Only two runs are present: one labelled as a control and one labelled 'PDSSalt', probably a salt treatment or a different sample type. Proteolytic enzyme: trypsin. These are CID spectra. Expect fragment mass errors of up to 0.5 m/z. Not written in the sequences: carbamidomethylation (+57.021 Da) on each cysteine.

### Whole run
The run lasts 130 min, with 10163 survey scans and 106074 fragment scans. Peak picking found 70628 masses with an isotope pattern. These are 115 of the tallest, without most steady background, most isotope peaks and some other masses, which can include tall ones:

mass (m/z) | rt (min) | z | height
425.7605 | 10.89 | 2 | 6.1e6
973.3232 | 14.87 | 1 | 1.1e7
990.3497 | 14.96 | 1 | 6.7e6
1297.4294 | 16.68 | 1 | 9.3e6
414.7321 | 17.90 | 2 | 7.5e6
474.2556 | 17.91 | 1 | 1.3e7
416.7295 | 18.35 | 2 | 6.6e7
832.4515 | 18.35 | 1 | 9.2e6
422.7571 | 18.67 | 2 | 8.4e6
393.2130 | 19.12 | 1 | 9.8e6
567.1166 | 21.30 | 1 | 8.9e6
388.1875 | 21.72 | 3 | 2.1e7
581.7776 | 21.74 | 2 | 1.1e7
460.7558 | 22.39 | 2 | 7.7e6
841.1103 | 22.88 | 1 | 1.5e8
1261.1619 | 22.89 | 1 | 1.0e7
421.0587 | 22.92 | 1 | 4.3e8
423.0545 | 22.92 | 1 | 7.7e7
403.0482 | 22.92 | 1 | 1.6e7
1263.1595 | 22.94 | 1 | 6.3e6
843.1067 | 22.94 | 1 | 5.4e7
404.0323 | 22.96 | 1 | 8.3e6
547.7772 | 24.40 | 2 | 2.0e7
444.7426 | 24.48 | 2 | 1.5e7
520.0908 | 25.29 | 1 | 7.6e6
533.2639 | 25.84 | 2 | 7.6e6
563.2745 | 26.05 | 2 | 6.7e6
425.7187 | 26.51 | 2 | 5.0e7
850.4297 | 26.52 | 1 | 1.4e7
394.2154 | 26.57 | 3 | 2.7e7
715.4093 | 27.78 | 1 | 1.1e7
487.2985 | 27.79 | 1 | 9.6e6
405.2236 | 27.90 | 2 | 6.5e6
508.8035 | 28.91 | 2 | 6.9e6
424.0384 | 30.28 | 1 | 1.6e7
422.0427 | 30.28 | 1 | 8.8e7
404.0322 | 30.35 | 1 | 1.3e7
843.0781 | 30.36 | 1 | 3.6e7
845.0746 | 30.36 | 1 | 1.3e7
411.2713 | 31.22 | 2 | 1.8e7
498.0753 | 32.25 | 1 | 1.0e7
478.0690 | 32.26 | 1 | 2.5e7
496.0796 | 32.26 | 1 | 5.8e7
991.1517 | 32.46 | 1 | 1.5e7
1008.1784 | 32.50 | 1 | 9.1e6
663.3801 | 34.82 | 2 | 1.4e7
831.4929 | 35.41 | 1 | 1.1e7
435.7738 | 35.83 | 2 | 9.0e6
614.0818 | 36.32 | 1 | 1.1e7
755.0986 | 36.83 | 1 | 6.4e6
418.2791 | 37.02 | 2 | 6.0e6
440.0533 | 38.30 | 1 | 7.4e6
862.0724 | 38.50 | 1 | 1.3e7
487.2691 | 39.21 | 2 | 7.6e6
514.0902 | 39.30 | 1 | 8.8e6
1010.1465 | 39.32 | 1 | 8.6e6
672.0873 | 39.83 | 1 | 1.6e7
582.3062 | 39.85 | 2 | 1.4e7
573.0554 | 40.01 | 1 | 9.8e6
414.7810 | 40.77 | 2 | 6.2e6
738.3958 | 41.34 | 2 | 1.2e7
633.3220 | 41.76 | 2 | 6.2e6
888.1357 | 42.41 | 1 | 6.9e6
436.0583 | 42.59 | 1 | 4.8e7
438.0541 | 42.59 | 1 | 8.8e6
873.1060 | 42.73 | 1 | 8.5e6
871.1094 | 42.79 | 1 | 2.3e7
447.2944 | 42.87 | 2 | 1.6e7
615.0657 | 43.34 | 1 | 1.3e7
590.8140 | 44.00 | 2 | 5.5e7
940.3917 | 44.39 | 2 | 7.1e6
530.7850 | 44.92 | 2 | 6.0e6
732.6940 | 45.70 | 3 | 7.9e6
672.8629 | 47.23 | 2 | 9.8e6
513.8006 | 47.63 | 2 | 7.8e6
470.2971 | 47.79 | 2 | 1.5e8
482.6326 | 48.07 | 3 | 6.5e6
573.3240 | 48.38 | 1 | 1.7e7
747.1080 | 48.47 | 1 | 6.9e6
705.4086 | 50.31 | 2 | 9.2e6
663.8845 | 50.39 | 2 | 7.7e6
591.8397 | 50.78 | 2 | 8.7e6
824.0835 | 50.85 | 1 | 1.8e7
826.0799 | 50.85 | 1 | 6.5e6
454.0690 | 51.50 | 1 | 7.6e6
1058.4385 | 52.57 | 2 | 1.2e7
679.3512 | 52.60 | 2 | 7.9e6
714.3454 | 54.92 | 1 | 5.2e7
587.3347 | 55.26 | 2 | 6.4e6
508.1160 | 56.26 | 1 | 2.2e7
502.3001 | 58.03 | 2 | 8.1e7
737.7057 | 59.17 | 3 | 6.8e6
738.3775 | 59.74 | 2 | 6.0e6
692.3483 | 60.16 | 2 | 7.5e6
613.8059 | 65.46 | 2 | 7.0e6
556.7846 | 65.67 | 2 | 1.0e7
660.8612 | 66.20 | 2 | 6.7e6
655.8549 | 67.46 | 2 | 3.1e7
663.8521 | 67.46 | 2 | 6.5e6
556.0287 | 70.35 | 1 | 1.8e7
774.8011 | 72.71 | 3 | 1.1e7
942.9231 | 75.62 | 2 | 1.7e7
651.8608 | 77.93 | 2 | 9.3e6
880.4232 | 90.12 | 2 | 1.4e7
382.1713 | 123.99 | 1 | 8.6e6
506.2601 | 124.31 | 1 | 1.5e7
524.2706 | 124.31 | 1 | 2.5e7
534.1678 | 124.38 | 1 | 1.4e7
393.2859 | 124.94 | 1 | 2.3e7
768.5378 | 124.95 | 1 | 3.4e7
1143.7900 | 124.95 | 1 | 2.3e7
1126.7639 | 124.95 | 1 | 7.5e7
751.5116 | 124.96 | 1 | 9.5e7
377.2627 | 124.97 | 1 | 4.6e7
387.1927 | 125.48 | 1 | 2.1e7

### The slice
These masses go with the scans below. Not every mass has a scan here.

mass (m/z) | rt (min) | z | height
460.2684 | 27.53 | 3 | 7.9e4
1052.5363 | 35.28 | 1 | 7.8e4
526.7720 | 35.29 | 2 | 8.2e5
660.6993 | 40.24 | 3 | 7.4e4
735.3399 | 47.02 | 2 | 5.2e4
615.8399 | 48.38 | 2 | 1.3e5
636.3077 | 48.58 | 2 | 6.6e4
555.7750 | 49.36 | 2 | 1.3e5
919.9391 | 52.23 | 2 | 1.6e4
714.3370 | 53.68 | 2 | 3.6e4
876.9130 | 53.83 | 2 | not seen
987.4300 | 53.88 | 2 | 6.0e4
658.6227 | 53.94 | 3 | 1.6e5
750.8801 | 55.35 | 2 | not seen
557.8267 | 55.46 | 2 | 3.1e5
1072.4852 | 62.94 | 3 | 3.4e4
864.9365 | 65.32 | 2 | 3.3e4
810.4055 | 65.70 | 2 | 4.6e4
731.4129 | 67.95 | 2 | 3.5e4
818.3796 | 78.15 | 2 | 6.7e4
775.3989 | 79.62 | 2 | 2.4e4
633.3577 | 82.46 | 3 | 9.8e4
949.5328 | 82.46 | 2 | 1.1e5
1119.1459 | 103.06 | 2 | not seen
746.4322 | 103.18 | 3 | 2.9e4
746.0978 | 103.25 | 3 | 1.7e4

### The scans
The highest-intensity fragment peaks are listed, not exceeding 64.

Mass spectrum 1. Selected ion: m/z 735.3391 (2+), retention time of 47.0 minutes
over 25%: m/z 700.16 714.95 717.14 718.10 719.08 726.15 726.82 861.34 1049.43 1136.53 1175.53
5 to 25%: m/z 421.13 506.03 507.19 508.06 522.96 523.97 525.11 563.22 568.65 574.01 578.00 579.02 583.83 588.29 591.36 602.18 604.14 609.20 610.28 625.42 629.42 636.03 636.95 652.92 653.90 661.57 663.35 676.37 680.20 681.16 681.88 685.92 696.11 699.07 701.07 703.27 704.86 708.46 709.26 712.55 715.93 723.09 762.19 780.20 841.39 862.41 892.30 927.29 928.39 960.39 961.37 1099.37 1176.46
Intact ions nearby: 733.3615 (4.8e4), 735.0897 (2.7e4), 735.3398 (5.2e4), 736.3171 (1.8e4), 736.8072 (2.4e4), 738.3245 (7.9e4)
Call: FFSGAVVCDDAGPK
Assignment confidence: 90%
Alternative assignments: -
Peak identities: 421.13 = b4-H2O; 588.29 = y12^2; 591.36 = b6-H2O; 602.18 = y6; 609.20 = b6; 708.46 = b7; 726.15 = p-H2O^2; 762.19 = y7; 861.34 = y8; 862.41 = y8 iso1; 960.39 = y9; 1175.53 = y12; 1176.46 = y12 iso1

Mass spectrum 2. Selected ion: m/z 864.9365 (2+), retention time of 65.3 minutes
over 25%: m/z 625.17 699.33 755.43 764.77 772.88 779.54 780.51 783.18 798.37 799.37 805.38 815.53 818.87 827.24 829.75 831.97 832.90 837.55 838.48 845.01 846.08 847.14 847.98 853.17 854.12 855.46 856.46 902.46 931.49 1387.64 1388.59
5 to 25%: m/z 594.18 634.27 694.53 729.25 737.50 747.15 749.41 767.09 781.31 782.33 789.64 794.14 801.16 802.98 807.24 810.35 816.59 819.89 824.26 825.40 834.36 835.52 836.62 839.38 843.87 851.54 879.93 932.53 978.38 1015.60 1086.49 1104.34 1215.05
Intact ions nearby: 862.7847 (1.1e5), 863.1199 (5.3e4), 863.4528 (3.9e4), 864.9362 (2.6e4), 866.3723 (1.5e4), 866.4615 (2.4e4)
Call: VNQPEMVPSIIQDMK
Assignment confidence: 85%
Alternative assignments: other (15%)
Peak identities: 634.27 = y5; 694.53 = y12^2; 699.33 = b6; 798.37 = b7; 799.37 = b7 iso1; 815.53 = y14^2; 834.36 = y7; 931.49 = y8; 932.53 = y8 iso1; 1387.64 = y12; 1388.59 = y12 iso1

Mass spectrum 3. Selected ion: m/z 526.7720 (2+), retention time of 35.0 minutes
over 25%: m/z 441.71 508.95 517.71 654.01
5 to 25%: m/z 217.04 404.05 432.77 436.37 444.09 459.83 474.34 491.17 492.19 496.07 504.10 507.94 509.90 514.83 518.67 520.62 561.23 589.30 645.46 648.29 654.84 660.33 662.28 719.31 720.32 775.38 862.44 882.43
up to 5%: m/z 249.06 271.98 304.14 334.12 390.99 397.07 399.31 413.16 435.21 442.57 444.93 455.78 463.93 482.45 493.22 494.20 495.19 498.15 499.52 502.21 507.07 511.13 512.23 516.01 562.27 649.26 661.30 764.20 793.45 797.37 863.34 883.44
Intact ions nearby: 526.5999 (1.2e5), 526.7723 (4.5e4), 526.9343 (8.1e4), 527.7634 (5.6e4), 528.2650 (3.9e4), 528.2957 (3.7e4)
Call: GIYGTGSLER
Assignment confidence: 99%
Alternative assignments: -
Peak identities: 304.14 = y2; 334.12 = b3; 432.77 = y8-H2O^2; 441.71 = y8^2; 492.19 = b5; 493.22 = b5 iso1; 517.71 = p-H2O^2; 561.23 = y5; 562.27 = y5 iso1; 662.28 = y6; 719.31 = y7; 720.32 = y7 iso1; 882.43 = y8; 883.44 = y8 iso1

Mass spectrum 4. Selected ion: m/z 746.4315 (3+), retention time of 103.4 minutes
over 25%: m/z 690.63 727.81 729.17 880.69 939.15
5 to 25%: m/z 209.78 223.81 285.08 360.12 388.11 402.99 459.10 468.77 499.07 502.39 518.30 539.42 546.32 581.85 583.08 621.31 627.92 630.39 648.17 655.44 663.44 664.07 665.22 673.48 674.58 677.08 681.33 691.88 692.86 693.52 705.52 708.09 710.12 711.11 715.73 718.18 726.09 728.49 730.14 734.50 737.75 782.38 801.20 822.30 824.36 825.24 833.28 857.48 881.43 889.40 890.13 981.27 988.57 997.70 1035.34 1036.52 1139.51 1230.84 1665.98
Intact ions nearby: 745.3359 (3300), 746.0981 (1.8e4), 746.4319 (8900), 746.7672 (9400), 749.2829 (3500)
Call: APLLIIAEDVSGEALATLVVNK selected as M+1
Assignment confidence: 90%
Alternative assignments: -
Peak identities: 360.12 = y3; 459.10 = y4; 468.77 = b9^2; 518.30 = b10^2; 621.31 = b6; 673.48 = y6; 674.58 = b7-H2O; 681.33 = b14-H2O^2; 690.63 = b14^2; 782.38 = b16^2; 833.28 = b17^2; 857.48 = y8; 880.69 = b18-H2O^2; 889.40 = b18^2; 939.15 = b19^2; 988.57 = b20^2

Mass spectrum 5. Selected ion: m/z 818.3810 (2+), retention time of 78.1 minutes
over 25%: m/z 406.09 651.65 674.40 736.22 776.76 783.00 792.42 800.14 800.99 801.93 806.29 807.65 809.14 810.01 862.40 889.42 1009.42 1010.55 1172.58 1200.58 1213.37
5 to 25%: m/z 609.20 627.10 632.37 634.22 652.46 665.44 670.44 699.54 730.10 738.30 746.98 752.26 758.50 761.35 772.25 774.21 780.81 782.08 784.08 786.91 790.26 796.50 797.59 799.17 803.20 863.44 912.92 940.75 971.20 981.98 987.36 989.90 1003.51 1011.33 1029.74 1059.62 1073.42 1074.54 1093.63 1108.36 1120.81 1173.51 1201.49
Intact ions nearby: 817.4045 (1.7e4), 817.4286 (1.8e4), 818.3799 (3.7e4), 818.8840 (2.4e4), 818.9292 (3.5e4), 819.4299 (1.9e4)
Call: FDNSYFTELLSGDK
Assignment confidence: 90%
Alternative assignments: -
Peak identities: 406.09 = y4; 609.20 = b5-H2O; 627.10 = b5; 632.37 = y6; 761.35 = y7; 774.21 = b6; 862.40 = y8; 863.44 = y8 iso1; 987.36 = b8-NH3; 1009.42 = y9; 1010.55 = y9 iso1; 1172.58 = y10; 1173.51 = y10 iso1

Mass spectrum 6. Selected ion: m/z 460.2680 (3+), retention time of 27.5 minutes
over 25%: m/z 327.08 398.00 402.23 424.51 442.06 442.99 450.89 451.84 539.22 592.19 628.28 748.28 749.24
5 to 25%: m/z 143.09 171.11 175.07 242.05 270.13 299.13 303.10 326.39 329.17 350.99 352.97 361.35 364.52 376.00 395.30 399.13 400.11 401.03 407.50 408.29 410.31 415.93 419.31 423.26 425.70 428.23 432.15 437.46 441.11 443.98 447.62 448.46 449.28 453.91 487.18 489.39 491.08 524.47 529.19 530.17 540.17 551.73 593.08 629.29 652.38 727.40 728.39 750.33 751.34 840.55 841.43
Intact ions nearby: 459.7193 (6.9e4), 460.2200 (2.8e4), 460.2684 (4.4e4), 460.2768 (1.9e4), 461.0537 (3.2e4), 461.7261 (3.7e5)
Call: RGDTVVVLHVQR
Assignment confidence: 99%
Alternative assignments: -
Peak identities: 175.07 = y1; 270.13 = y4^2; 303.10 = y2; 329.17 = b3; 364.52 = b7^2; 402.23 = y3; 489.39 = b9^2; 529.19 = b5; 530.17 = b5 iso1; 539.22 = y4; 540.17 = y4 iso1; 628.28 = b6; 629.29 = b6 iso1; 652.38 = y5; 727.40 = b7; 728.39 = b7 iso1; 840.55 = b8; 841.43 = b8 iso1

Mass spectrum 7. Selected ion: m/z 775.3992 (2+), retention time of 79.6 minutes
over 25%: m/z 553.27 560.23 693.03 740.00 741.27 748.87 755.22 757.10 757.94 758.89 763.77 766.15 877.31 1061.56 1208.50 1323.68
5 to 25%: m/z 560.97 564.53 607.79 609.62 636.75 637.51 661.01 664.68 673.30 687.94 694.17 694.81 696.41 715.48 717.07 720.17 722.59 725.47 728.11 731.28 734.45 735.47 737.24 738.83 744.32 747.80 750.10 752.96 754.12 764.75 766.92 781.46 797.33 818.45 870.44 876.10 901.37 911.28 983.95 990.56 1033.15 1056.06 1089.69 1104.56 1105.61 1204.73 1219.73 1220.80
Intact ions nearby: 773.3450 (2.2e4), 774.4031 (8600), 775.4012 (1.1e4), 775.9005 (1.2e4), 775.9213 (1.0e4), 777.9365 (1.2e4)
Call: LLDFCDILDVQAK
Assignment confidence: 50%
Alternative assignments: LIDFCDILDVQAK (50%)
Leucine and isoleucine cannot be told apart here.
Peak identities (best match): 560.23 = y5; 673.30 = y6; 766.15 = p-H2O^2; 877.31 = b7; 901.37 = y8; 990.56 = b8; 1061.56 = y9; 1105.61 = b9; 1204.73 = b10; 1208.50 = y10; 1323.68 = y11

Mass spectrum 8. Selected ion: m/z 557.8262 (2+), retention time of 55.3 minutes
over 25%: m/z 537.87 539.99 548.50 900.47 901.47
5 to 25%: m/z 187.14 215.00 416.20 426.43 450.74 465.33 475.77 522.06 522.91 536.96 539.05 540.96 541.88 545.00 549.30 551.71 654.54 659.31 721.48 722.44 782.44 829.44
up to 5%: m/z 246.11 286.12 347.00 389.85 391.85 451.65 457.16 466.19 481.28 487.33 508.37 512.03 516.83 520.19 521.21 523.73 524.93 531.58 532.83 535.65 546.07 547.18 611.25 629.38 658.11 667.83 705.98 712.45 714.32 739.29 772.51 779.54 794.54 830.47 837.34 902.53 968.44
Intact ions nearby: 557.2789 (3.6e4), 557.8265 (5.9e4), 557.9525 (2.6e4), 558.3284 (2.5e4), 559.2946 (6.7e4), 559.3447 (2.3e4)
Call: TIAGNLEGLVK
Assignment confidence: 90%
Alternative assignments: -
Peak identities: 187.14 = a2; 215.00 = b2; 246.11 = y2; 286.12 = b3; 416.20 = y4; 450.74 = y9^2; 457.16 = b5; 548.50 = p-H2O^2; 739.29 = b8-NH3; 829.44 = y8; 830.47 = y8 iso1; 900.47 = y9; 901.47 = y9 iso1; 968.44 = b10

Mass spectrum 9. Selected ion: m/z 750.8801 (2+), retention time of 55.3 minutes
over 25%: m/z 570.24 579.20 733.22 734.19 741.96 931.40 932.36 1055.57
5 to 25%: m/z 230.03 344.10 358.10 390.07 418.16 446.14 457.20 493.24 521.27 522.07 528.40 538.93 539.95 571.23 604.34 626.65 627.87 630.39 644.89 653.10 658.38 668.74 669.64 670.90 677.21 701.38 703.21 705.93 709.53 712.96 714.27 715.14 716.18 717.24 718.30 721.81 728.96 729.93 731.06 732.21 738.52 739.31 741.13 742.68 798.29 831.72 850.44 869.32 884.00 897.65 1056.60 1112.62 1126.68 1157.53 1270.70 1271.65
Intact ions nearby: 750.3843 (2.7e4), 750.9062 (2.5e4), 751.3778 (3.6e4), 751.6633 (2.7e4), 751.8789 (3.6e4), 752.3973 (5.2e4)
Call: IDDLLPASDDAISR
Assignment confidence: 98%
Alternative assignments: -
Peak identities: 344.10 = b3; 358.10 = y3-NH3; 446.14 = y4; 457.20 = b4; 570.24 = b5; 571.23 = b5 iso1; 579.20 = y11^2; 658.38 = y6-H2O; 738.52 = b7; 741.96 = p-H2O^2; 931.40 = y9; 932.36 = y9 iso1; 1055.57 = b10; 1056.60 = b10 iso1; 1126.68 = b11; 1157.53 = y11

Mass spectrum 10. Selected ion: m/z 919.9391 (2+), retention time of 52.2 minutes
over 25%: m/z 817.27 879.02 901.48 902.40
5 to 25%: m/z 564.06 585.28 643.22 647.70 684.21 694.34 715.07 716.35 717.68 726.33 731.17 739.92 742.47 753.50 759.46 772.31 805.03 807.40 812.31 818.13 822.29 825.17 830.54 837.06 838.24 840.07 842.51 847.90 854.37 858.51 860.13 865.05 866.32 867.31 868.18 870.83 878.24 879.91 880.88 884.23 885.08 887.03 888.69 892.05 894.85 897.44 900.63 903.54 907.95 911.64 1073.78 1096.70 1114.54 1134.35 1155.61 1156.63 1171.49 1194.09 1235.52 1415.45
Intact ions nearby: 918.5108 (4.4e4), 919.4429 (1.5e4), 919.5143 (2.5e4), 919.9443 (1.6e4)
Call: LPADVGDENGEPIIDER
Assignment confidence: 35%
Alternative assignments: FRTSGRCSM[Oxidation]GPDAKPR (10%); other (55%)
More than one sequence is compatible with the scan.
Peak identities (best match): 742.47 = y6; 1171.49 = y10

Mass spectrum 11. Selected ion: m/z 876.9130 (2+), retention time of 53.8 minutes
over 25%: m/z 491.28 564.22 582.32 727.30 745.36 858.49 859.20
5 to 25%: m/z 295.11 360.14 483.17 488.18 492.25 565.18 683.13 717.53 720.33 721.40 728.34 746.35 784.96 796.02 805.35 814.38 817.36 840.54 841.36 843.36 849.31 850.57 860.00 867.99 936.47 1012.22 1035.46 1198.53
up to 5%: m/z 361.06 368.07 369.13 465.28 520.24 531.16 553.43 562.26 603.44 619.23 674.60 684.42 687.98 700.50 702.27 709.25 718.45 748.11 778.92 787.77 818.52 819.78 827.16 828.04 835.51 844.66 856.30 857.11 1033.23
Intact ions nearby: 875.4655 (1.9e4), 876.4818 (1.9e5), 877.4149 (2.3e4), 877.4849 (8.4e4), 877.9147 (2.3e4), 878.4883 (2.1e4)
Call: YVEYYVSEEETTLK
Assignment confidence: 90%
Alternative assignments: -
Peak identities: 702.27 = y6-H2O; 720.33 = y6; 721.40 = y6 iso1; 817.36 = b6; 818.52 = b6 iso1; 849.31 = y7; 867.99 = p-H2O^2; 936.47 = y8; 1035.46 = y9; 1198.53 = y10

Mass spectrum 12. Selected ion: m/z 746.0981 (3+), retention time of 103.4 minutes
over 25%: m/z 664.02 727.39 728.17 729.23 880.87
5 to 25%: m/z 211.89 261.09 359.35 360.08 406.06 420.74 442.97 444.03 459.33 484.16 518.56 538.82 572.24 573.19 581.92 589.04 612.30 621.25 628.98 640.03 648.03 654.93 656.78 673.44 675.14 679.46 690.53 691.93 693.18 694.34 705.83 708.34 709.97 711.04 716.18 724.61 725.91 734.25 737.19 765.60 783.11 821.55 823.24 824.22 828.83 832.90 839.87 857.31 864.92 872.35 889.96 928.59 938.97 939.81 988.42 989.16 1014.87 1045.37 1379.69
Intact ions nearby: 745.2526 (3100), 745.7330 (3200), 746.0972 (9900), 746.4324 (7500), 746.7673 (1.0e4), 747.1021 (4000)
Call: APLLIIAEDVSGEALATLVVNK
Assignment confidence: 90%
Alternative assignments: -
Peak identities: 261.09 = y2; 360.08 = y3; 459.33 = y4; 518.56 = b10^2; 572.24 = y5; 621.25 = b6; 654.93 = b13^2; 673.44 = y6; 690.53 = b14^2; 708.34 = y14^2; 727.39 = y7-NH3; 821.55 = b8; 824.22 = b17-H2O^2; 832.90 = b17^2; 864.92 = y17^2; 880.87 = b18-H2O^2; 889.96 = b18^2; 928.59 = y9; 938.97 = b19^2; 988.42 = b20^2; 1379.69 = b14

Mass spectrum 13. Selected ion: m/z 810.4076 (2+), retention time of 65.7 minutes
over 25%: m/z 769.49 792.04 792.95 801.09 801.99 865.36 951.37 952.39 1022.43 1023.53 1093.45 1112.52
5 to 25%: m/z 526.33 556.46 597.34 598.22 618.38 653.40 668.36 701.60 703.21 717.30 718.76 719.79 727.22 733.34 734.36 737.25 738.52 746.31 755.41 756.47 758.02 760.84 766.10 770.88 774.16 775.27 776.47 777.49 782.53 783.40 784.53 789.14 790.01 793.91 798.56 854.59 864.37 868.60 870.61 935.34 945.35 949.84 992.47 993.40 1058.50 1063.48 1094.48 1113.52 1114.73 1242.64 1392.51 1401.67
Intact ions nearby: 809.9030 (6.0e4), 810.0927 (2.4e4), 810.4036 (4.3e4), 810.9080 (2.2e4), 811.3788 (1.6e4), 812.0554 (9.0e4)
Call: LLADLAASMDDGDIAK selected as M+1
Assignment confidence: 99%
Alternative assignments: -
Peak identities: 526.33 = b5; 597.34 = b6; 618.38 = y6; 668.36 = b7; 733.34 = y7; 755.41 = b8; 801.09 = p-H2O^2; 864.37 = y8; 951.37 = y9; 952.39 = y9 iso1; 1022.43 = y10; 1023.53 = y10 iso1; 1093.45 = y11; 1094.48 = y11 iso1; 1392.51 = y14; 1401.67 = b14

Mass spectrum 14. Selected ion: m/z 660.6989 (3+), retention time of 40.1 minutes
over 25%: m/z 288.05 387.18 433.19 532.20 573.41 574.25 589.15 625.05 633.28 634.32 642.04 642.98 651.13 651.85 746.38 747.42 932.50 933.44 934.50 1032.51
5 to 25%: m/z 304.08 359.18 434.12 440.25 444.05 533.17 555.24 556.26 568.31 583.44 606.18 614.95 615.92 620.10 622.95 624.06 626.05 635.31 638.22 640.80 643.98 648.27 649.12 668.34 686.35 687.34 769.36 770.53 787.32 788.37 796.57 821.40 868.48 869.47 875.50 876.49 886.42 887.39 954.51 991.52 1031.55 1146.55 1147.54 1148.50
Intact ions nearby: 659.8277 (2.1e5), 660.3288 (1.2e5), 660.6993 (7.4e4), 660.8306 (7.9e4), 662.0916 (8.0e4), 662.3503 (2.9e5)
Call: VDEREPSVISAEVKPPVK selected as M+1
Assignment confidence: 40%
Alternative assignments: other (60%)
Peak identities: 440.25 = y4; 568.31 = y5; 589.15 = y16^3; 770.53 = b14^2; 796.57 = y7; 954.51 = y9

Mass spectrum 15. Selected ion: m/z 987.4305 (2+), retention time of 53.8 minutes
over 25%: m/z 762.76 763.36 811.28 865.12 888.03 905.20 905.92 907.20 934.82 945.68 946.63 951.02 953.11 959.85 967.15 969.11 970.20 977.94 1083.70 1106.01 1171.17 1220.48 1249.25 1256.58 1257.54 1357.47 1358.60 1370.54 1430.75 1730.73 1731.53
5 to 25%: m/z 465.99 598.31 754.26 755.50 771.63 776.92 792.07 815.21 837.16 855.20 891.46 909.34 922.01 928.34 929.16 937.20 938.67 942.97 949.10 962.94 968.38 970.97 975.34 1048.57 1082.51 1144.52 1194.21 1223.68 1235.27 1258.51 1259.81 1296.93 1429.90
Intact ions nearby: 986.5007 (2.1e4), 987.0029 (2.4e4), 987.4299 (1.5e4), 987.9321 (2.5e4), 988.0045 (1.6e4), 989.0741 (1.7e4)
Call: HADDEGEGGEIIFGGMDPK
Assignment confidence: 90%
Alternative assignments: -
Peak identities: 754.26 = b7; 811.28 = b8; 1220.48 = y12; 1223.68 = b12; 1370.54 = b13; 1730.73 = b17

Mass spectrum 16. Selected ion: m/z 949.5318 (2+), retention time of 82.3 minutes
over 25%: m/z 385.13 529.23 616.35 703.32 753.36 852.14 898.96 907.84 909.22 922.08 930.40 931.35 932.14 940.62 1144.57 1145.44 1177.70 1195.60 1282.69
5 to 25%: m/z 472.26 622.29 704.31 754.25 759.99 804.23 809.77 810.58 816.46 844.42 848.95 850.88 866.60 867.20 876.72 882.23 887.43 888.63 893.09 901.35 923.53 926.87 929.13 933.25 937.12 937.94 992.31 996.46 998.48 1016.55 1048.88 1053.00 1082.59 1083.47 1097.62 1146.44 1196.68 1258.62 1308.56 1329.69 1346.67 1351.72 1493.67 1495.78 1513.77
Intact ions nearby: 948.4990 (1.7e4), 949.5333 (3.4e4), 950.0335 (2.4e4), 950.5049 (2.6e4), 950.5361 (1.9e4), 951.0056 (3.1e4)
Call: LALGTLALEEALSSGSPIR
Assignment confidence: 99%
Alternative assignments: -
Peak identities: 385.13 = y3; 472.26 = y4; 529.23 = y5; 616.35 = y6; 622.29 = b7-H2O; 703.32 = y7; 704.31 = y7 iso1; 753.36 = b8; 754.25 = b8 iso1; 816.46 = y8; 887.43 = y9; 893.09 = y18^2; 940.62 = p-H2O^2; 998.48 = y10-H2O; 1016.55 = y10; 1082.59 = b11; 1083.47 = b11 iso1; 1177.70 = b12-H2O; 1195.60 = b12; 1196.68 = b12 iso1; 1258.62 = y12; 1282.69 = b13; 1329.69 = y13; 1351.72 = b14-H2O; 1495.78 = b16-H2O; 1513.77 = b16

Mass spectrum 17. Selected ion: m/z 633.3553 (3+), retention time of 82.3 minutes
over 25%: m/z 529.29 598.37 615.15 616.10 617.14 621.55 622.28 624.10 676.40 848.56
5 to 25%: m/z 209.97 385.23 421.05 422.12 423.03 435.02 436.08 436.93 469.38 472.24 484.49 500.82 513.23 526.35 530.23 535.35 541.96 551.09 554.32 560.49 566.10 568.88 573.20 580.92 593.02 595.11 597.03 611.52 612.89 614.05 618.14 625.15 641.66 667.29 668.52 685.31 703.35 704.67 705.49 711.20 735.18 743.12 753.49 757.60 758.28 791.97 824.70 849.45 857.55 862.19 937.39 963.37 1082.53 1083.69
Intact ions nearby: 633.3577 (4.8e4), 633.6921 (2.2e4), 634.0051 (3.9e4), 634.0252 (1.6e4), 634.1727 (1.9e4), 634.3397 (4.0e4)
Same neutral mass as scan 16, in a different charge state and at about the same time. Shared peaks include that scan's b8, b11, y3, y4, y5 and y7.
Call: LALGTLALEEALSSGSPIR
Assignment confidence: 99%
Alternative assignments: -
Peak identities: 385.23 = y3; 472.24 = y4; 529.29 = y5; 530.23 = y5 iso1; 541.96 = b11^2; 573.20 = y11^2; 598.37 = b12^2; 622.28 = b7-H2O; 676.40 = b14-H2O^2; 685.31 = y7-H2O or b14^2; 703.35 = y7; 753.49 = b8; 757.60 = b16^2; 848.56 = y17-H2O^2; 857.55 = y17^2; 1082.53 = b11; 1083.69 = b11 iso1

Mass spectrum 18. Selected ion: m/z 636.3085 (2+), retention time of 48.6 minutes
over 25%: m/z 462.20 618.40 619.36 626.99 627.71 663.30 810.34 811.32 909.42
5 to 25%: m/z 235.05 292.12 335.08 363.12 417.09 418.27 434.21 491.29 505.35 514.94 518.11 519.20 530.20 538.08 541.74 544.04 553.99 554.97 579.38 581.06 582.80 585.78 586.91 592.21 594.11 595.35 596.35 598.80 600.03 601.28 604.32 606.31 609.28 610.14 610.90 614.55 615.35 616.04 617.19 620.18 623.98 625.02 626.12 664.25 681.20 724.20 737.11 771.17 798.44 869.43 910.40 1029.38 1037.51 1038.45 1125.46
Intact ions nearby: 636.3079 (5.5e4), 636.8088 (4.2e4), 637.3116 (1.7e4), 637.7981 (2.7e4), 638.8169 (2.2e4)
Call: YAGAVFGDACLK
Assignment confidence: 99%
Alternative assignments: -
Peak identities: 235.05 = b2; 292.12 = b3; 335.08 = a4; 363.12 = b4; 434.21 = a5; 462.20 = b5; 491.29 = y4; 519.20 = y10^2; 554.97 = y11^2; 592.21 = b6-NH3; 606.31 = y5; 609.28 = b6; 610.14 = b6 iso1; 626.99 = p-H2O^2; 663.30 = y6; 664.25 = y6 iso1; 810.34 = y7; 811.32 = y7 iso1; 909.42 = y8; 910.40 = y8 iso1; 1037.51 = y10; 1038.45 = y10 iso1; 1125.46 = b11

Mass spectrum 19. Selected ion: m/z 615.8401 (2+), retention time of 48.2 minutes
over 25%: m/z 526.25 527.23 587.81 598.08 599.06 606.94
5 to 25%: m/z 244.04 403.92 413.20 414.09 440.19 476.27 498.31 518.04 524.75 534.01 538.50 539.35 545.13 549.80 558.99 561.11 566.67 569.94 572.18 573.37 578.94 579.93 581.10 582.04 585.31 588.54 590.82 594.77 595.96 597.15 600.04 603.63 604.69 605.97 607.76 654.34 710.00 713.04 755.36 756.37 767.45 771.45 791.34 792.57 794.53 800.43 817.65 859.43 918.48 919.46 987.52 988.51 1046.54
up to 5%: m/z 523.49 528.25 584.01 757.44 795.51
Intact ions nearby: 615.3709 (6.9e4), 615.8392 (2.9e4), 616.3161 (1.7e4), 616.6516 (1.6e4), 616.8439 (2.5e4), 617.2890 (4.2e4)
Call: ALGAYTDVPVPK
Assignment confidence: 99%
Alternative assignments: -
Peak identities: 244.04 = y2; 440.19 = y4; 476.27 = b5; 539.35 = y5; 606.94 = p-H2O^2; 654.34 = y6; 755.36 = y7; 756.37 = y7 iso1; 791.34 = b8; 918.48 = y8; 919.46 = y8 iso1; 987.52 = b10; 988.51 = b10 iso1; 1046.54 = y10

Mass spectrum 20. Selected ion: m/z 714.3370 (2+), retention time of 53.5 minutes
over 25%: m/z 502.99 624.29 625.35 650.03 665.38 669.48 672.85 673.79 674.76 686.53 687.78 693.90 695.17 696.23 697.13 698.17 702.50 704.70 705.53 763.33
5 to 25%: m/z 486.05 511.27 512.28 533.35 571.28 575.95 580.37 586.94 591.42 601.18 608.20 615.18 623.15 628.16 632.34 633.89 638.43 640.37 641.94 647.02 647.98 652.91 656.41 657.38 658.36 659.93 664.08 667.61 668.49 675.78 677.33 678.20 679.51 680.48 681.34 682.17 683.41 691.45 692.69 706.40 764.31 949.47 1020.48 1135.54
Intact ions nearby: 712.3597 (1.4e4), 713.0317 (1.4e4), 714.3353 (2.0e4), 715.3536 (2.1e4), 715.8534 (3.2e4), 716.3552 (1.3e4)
Call: YEDASVLWTESK
Assignment confidence: 50%
Alternative assignments: other (50%)
Peak identities: 665.38 = b6; 705.53 = p-H2O^2; 763.33 = y6; 764.31 = y6 iso1; 949.47 = y8; 1020.48 = y9; 1135.54 = y10

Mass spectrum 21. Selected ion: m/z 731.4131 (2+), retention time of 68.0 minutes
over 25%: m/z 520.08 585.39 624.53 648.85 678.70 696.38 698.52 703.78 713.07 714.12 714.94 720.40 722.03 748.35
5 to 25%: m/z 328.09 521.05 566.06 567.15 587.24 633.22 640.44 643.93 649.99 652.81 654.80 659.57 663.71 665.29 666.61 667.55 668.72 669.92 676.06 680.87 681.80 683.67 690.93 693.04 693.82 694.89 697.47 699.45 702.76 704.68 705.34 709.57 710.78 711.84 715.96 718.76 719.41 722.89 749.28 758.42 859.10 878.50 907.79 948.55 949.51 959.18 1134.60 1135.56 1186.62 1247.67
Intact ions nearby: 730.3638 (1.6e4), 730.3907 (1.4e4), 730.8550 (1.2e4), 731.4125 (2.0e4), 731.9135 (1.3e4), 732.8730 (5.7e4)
Call: TILGESLYPLVEK
Assignment confidence: 99%
Alternative assignments: -
Peak identities: 328.09 = b3; 585.39 = y5; 624.53 = y11^2; 680.87 = y12^2; 696.38 = b7-H2O; 697.47 = b7-H2O iso1; 722.03 = p-H2O^2; 748.35 = y6; 749.28 = y6 iso1; 948.55 = y8; 1134.60 = y10; 1135.56 = y10 iso1; 1186.62 = b11; 1247.67 = y11

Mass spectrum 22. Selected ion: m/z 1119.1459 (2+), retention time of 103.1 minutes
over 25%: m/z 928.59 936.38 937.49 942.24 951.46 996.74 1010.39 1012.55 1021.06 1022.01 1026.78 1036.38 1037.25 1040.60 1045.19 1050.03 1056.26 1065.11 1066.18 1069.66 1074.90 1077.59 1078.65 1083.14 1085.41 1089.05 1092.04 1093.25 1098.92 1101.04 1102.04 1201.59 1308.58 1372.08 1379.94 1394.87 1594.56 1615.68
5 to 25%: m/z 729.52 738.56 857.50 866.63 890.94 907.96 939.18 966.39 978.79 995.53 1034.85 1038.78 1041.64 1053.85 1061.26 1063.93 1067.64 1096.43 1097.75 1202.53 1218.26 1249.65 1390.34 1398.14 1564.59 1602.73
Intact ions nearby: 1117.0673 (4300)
Call: APLLIIAEDVSGEALATLVVNK selected as M+1
Assignment confidence: 45%
Alternative assignments: other (55%)
Peak identities: 857.50 = y8; 928.59 = y9; 936.38 = b9; 1034.85 = y20^2; 1083.14 = y21^2; 1201.59 = y12; 1202.53 = y12 iso1; 1308.58 = b13; 1615.68 = y16

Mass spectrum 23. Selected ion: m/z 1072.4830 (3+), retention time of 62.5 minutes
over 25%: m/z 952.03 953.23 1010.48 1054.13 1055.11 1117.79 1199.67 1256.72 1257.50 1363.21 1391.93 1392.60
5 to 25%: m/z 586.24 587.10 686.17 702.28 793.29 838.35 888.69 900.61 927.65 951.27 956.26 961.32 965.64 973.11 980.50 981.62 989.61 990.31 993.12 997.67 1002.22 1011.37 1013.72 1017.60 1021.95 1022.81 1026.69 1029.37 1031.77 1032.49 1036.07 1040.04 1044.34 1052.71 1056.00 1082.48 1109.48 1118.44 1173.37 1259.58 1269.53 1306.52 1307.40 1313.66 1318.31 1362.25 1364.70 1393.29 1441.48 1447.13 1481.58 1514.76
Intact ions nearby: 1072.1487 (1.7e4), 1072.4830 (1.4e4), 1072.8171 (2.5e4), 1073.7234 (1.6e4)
Call: SVFVGNVDYACTPEEVQQHFNSCGTVNR selected as M+1
Assignment confidence: 70%
Alternative assignments: SVFVGNVDYACTPEEVQQHFN[Deamidated]SCGTVNR (15%); other (15%)
The extra dalton could be deamidation or an isotope peak.
Peak identities (best match): 586.24 = b6-H2O; 793.29 = y7; 961.32 = y25^3; 993.12 = y17-H2O^2; 1002.22 = y17^2; 1010.48 = y26^3; 1052.71 = b10; 1117.79 = y19^2; 1256.72 = y21^2; 1306.52 = y22^2; 1313.66 = b12; 1363.21 = y23^2; 1391.93 = y24^2; 1392.60 = b13-H2O; 1441.48 = y25^2; 1514.76 = y26^2

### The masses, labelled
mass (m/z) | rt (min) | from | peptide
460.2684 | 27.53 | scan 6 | RGDTVVVLHVQR
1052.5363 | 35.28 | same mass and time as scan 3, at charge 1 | GIYGTGSLER
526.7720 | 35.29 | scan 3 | GIYGTGSLER
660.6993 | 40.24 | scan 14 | VDEREPSVISAEVKPPVK selected as M+1 (only a guess)
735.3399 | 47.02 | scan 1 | FFSGAVVCDDAGPK
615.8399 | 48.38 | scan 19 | ALGAYTDVPVPK
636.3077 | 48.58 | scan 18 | YAGAVFGDACLK
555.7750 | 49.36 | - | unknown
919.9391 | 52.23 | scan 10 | LPADVGDENGEPIIDER (only a guess)
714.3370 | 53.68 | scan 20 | YEDASVLWTESK (only a guess)
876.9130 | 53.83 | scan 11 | YVEYYVSEEETTLK
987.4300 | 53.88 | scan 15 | HADDEGEGGEIIFGGMDPK
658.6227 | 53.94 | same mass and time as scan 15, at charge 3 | HADDEGEGGEIIFGGMDPK
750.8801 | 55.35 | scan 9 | IDDLLPASDDAISR
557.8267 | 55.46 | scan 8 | TIAGNLEGLVK
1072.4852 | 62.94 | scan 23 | SVFVGNVDYACTPEEVQQHFNSCGTVNR selected as M+1 (uncertain)
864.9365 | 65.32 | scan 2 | VNQPEMVPSIIQDMK
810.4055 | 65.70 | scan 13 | LLADLAASMDDGDIAK selected as M+1
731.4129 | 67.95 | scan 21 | TILGESLYPLVEK
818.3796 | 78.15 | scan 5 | FDNSYFTELLSGDK
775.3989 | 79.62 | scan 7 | LLDFCDILDVQAK (I or L uncertain)
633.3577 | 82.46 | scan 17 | LALGTLALEEALSSGSPIR
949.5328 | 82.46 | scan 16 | LALGTLALEEALSSGSPIR
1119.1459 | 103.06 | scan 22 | APLLIIAEDVSGEALATLVVNK selected as M+1 (only a guess)
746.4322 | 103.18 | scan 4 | APLLIIAEDVSGEALATLVVNK selected as M+1
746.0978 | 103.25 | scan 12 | APLLIIAEDVSGEALATLVVNK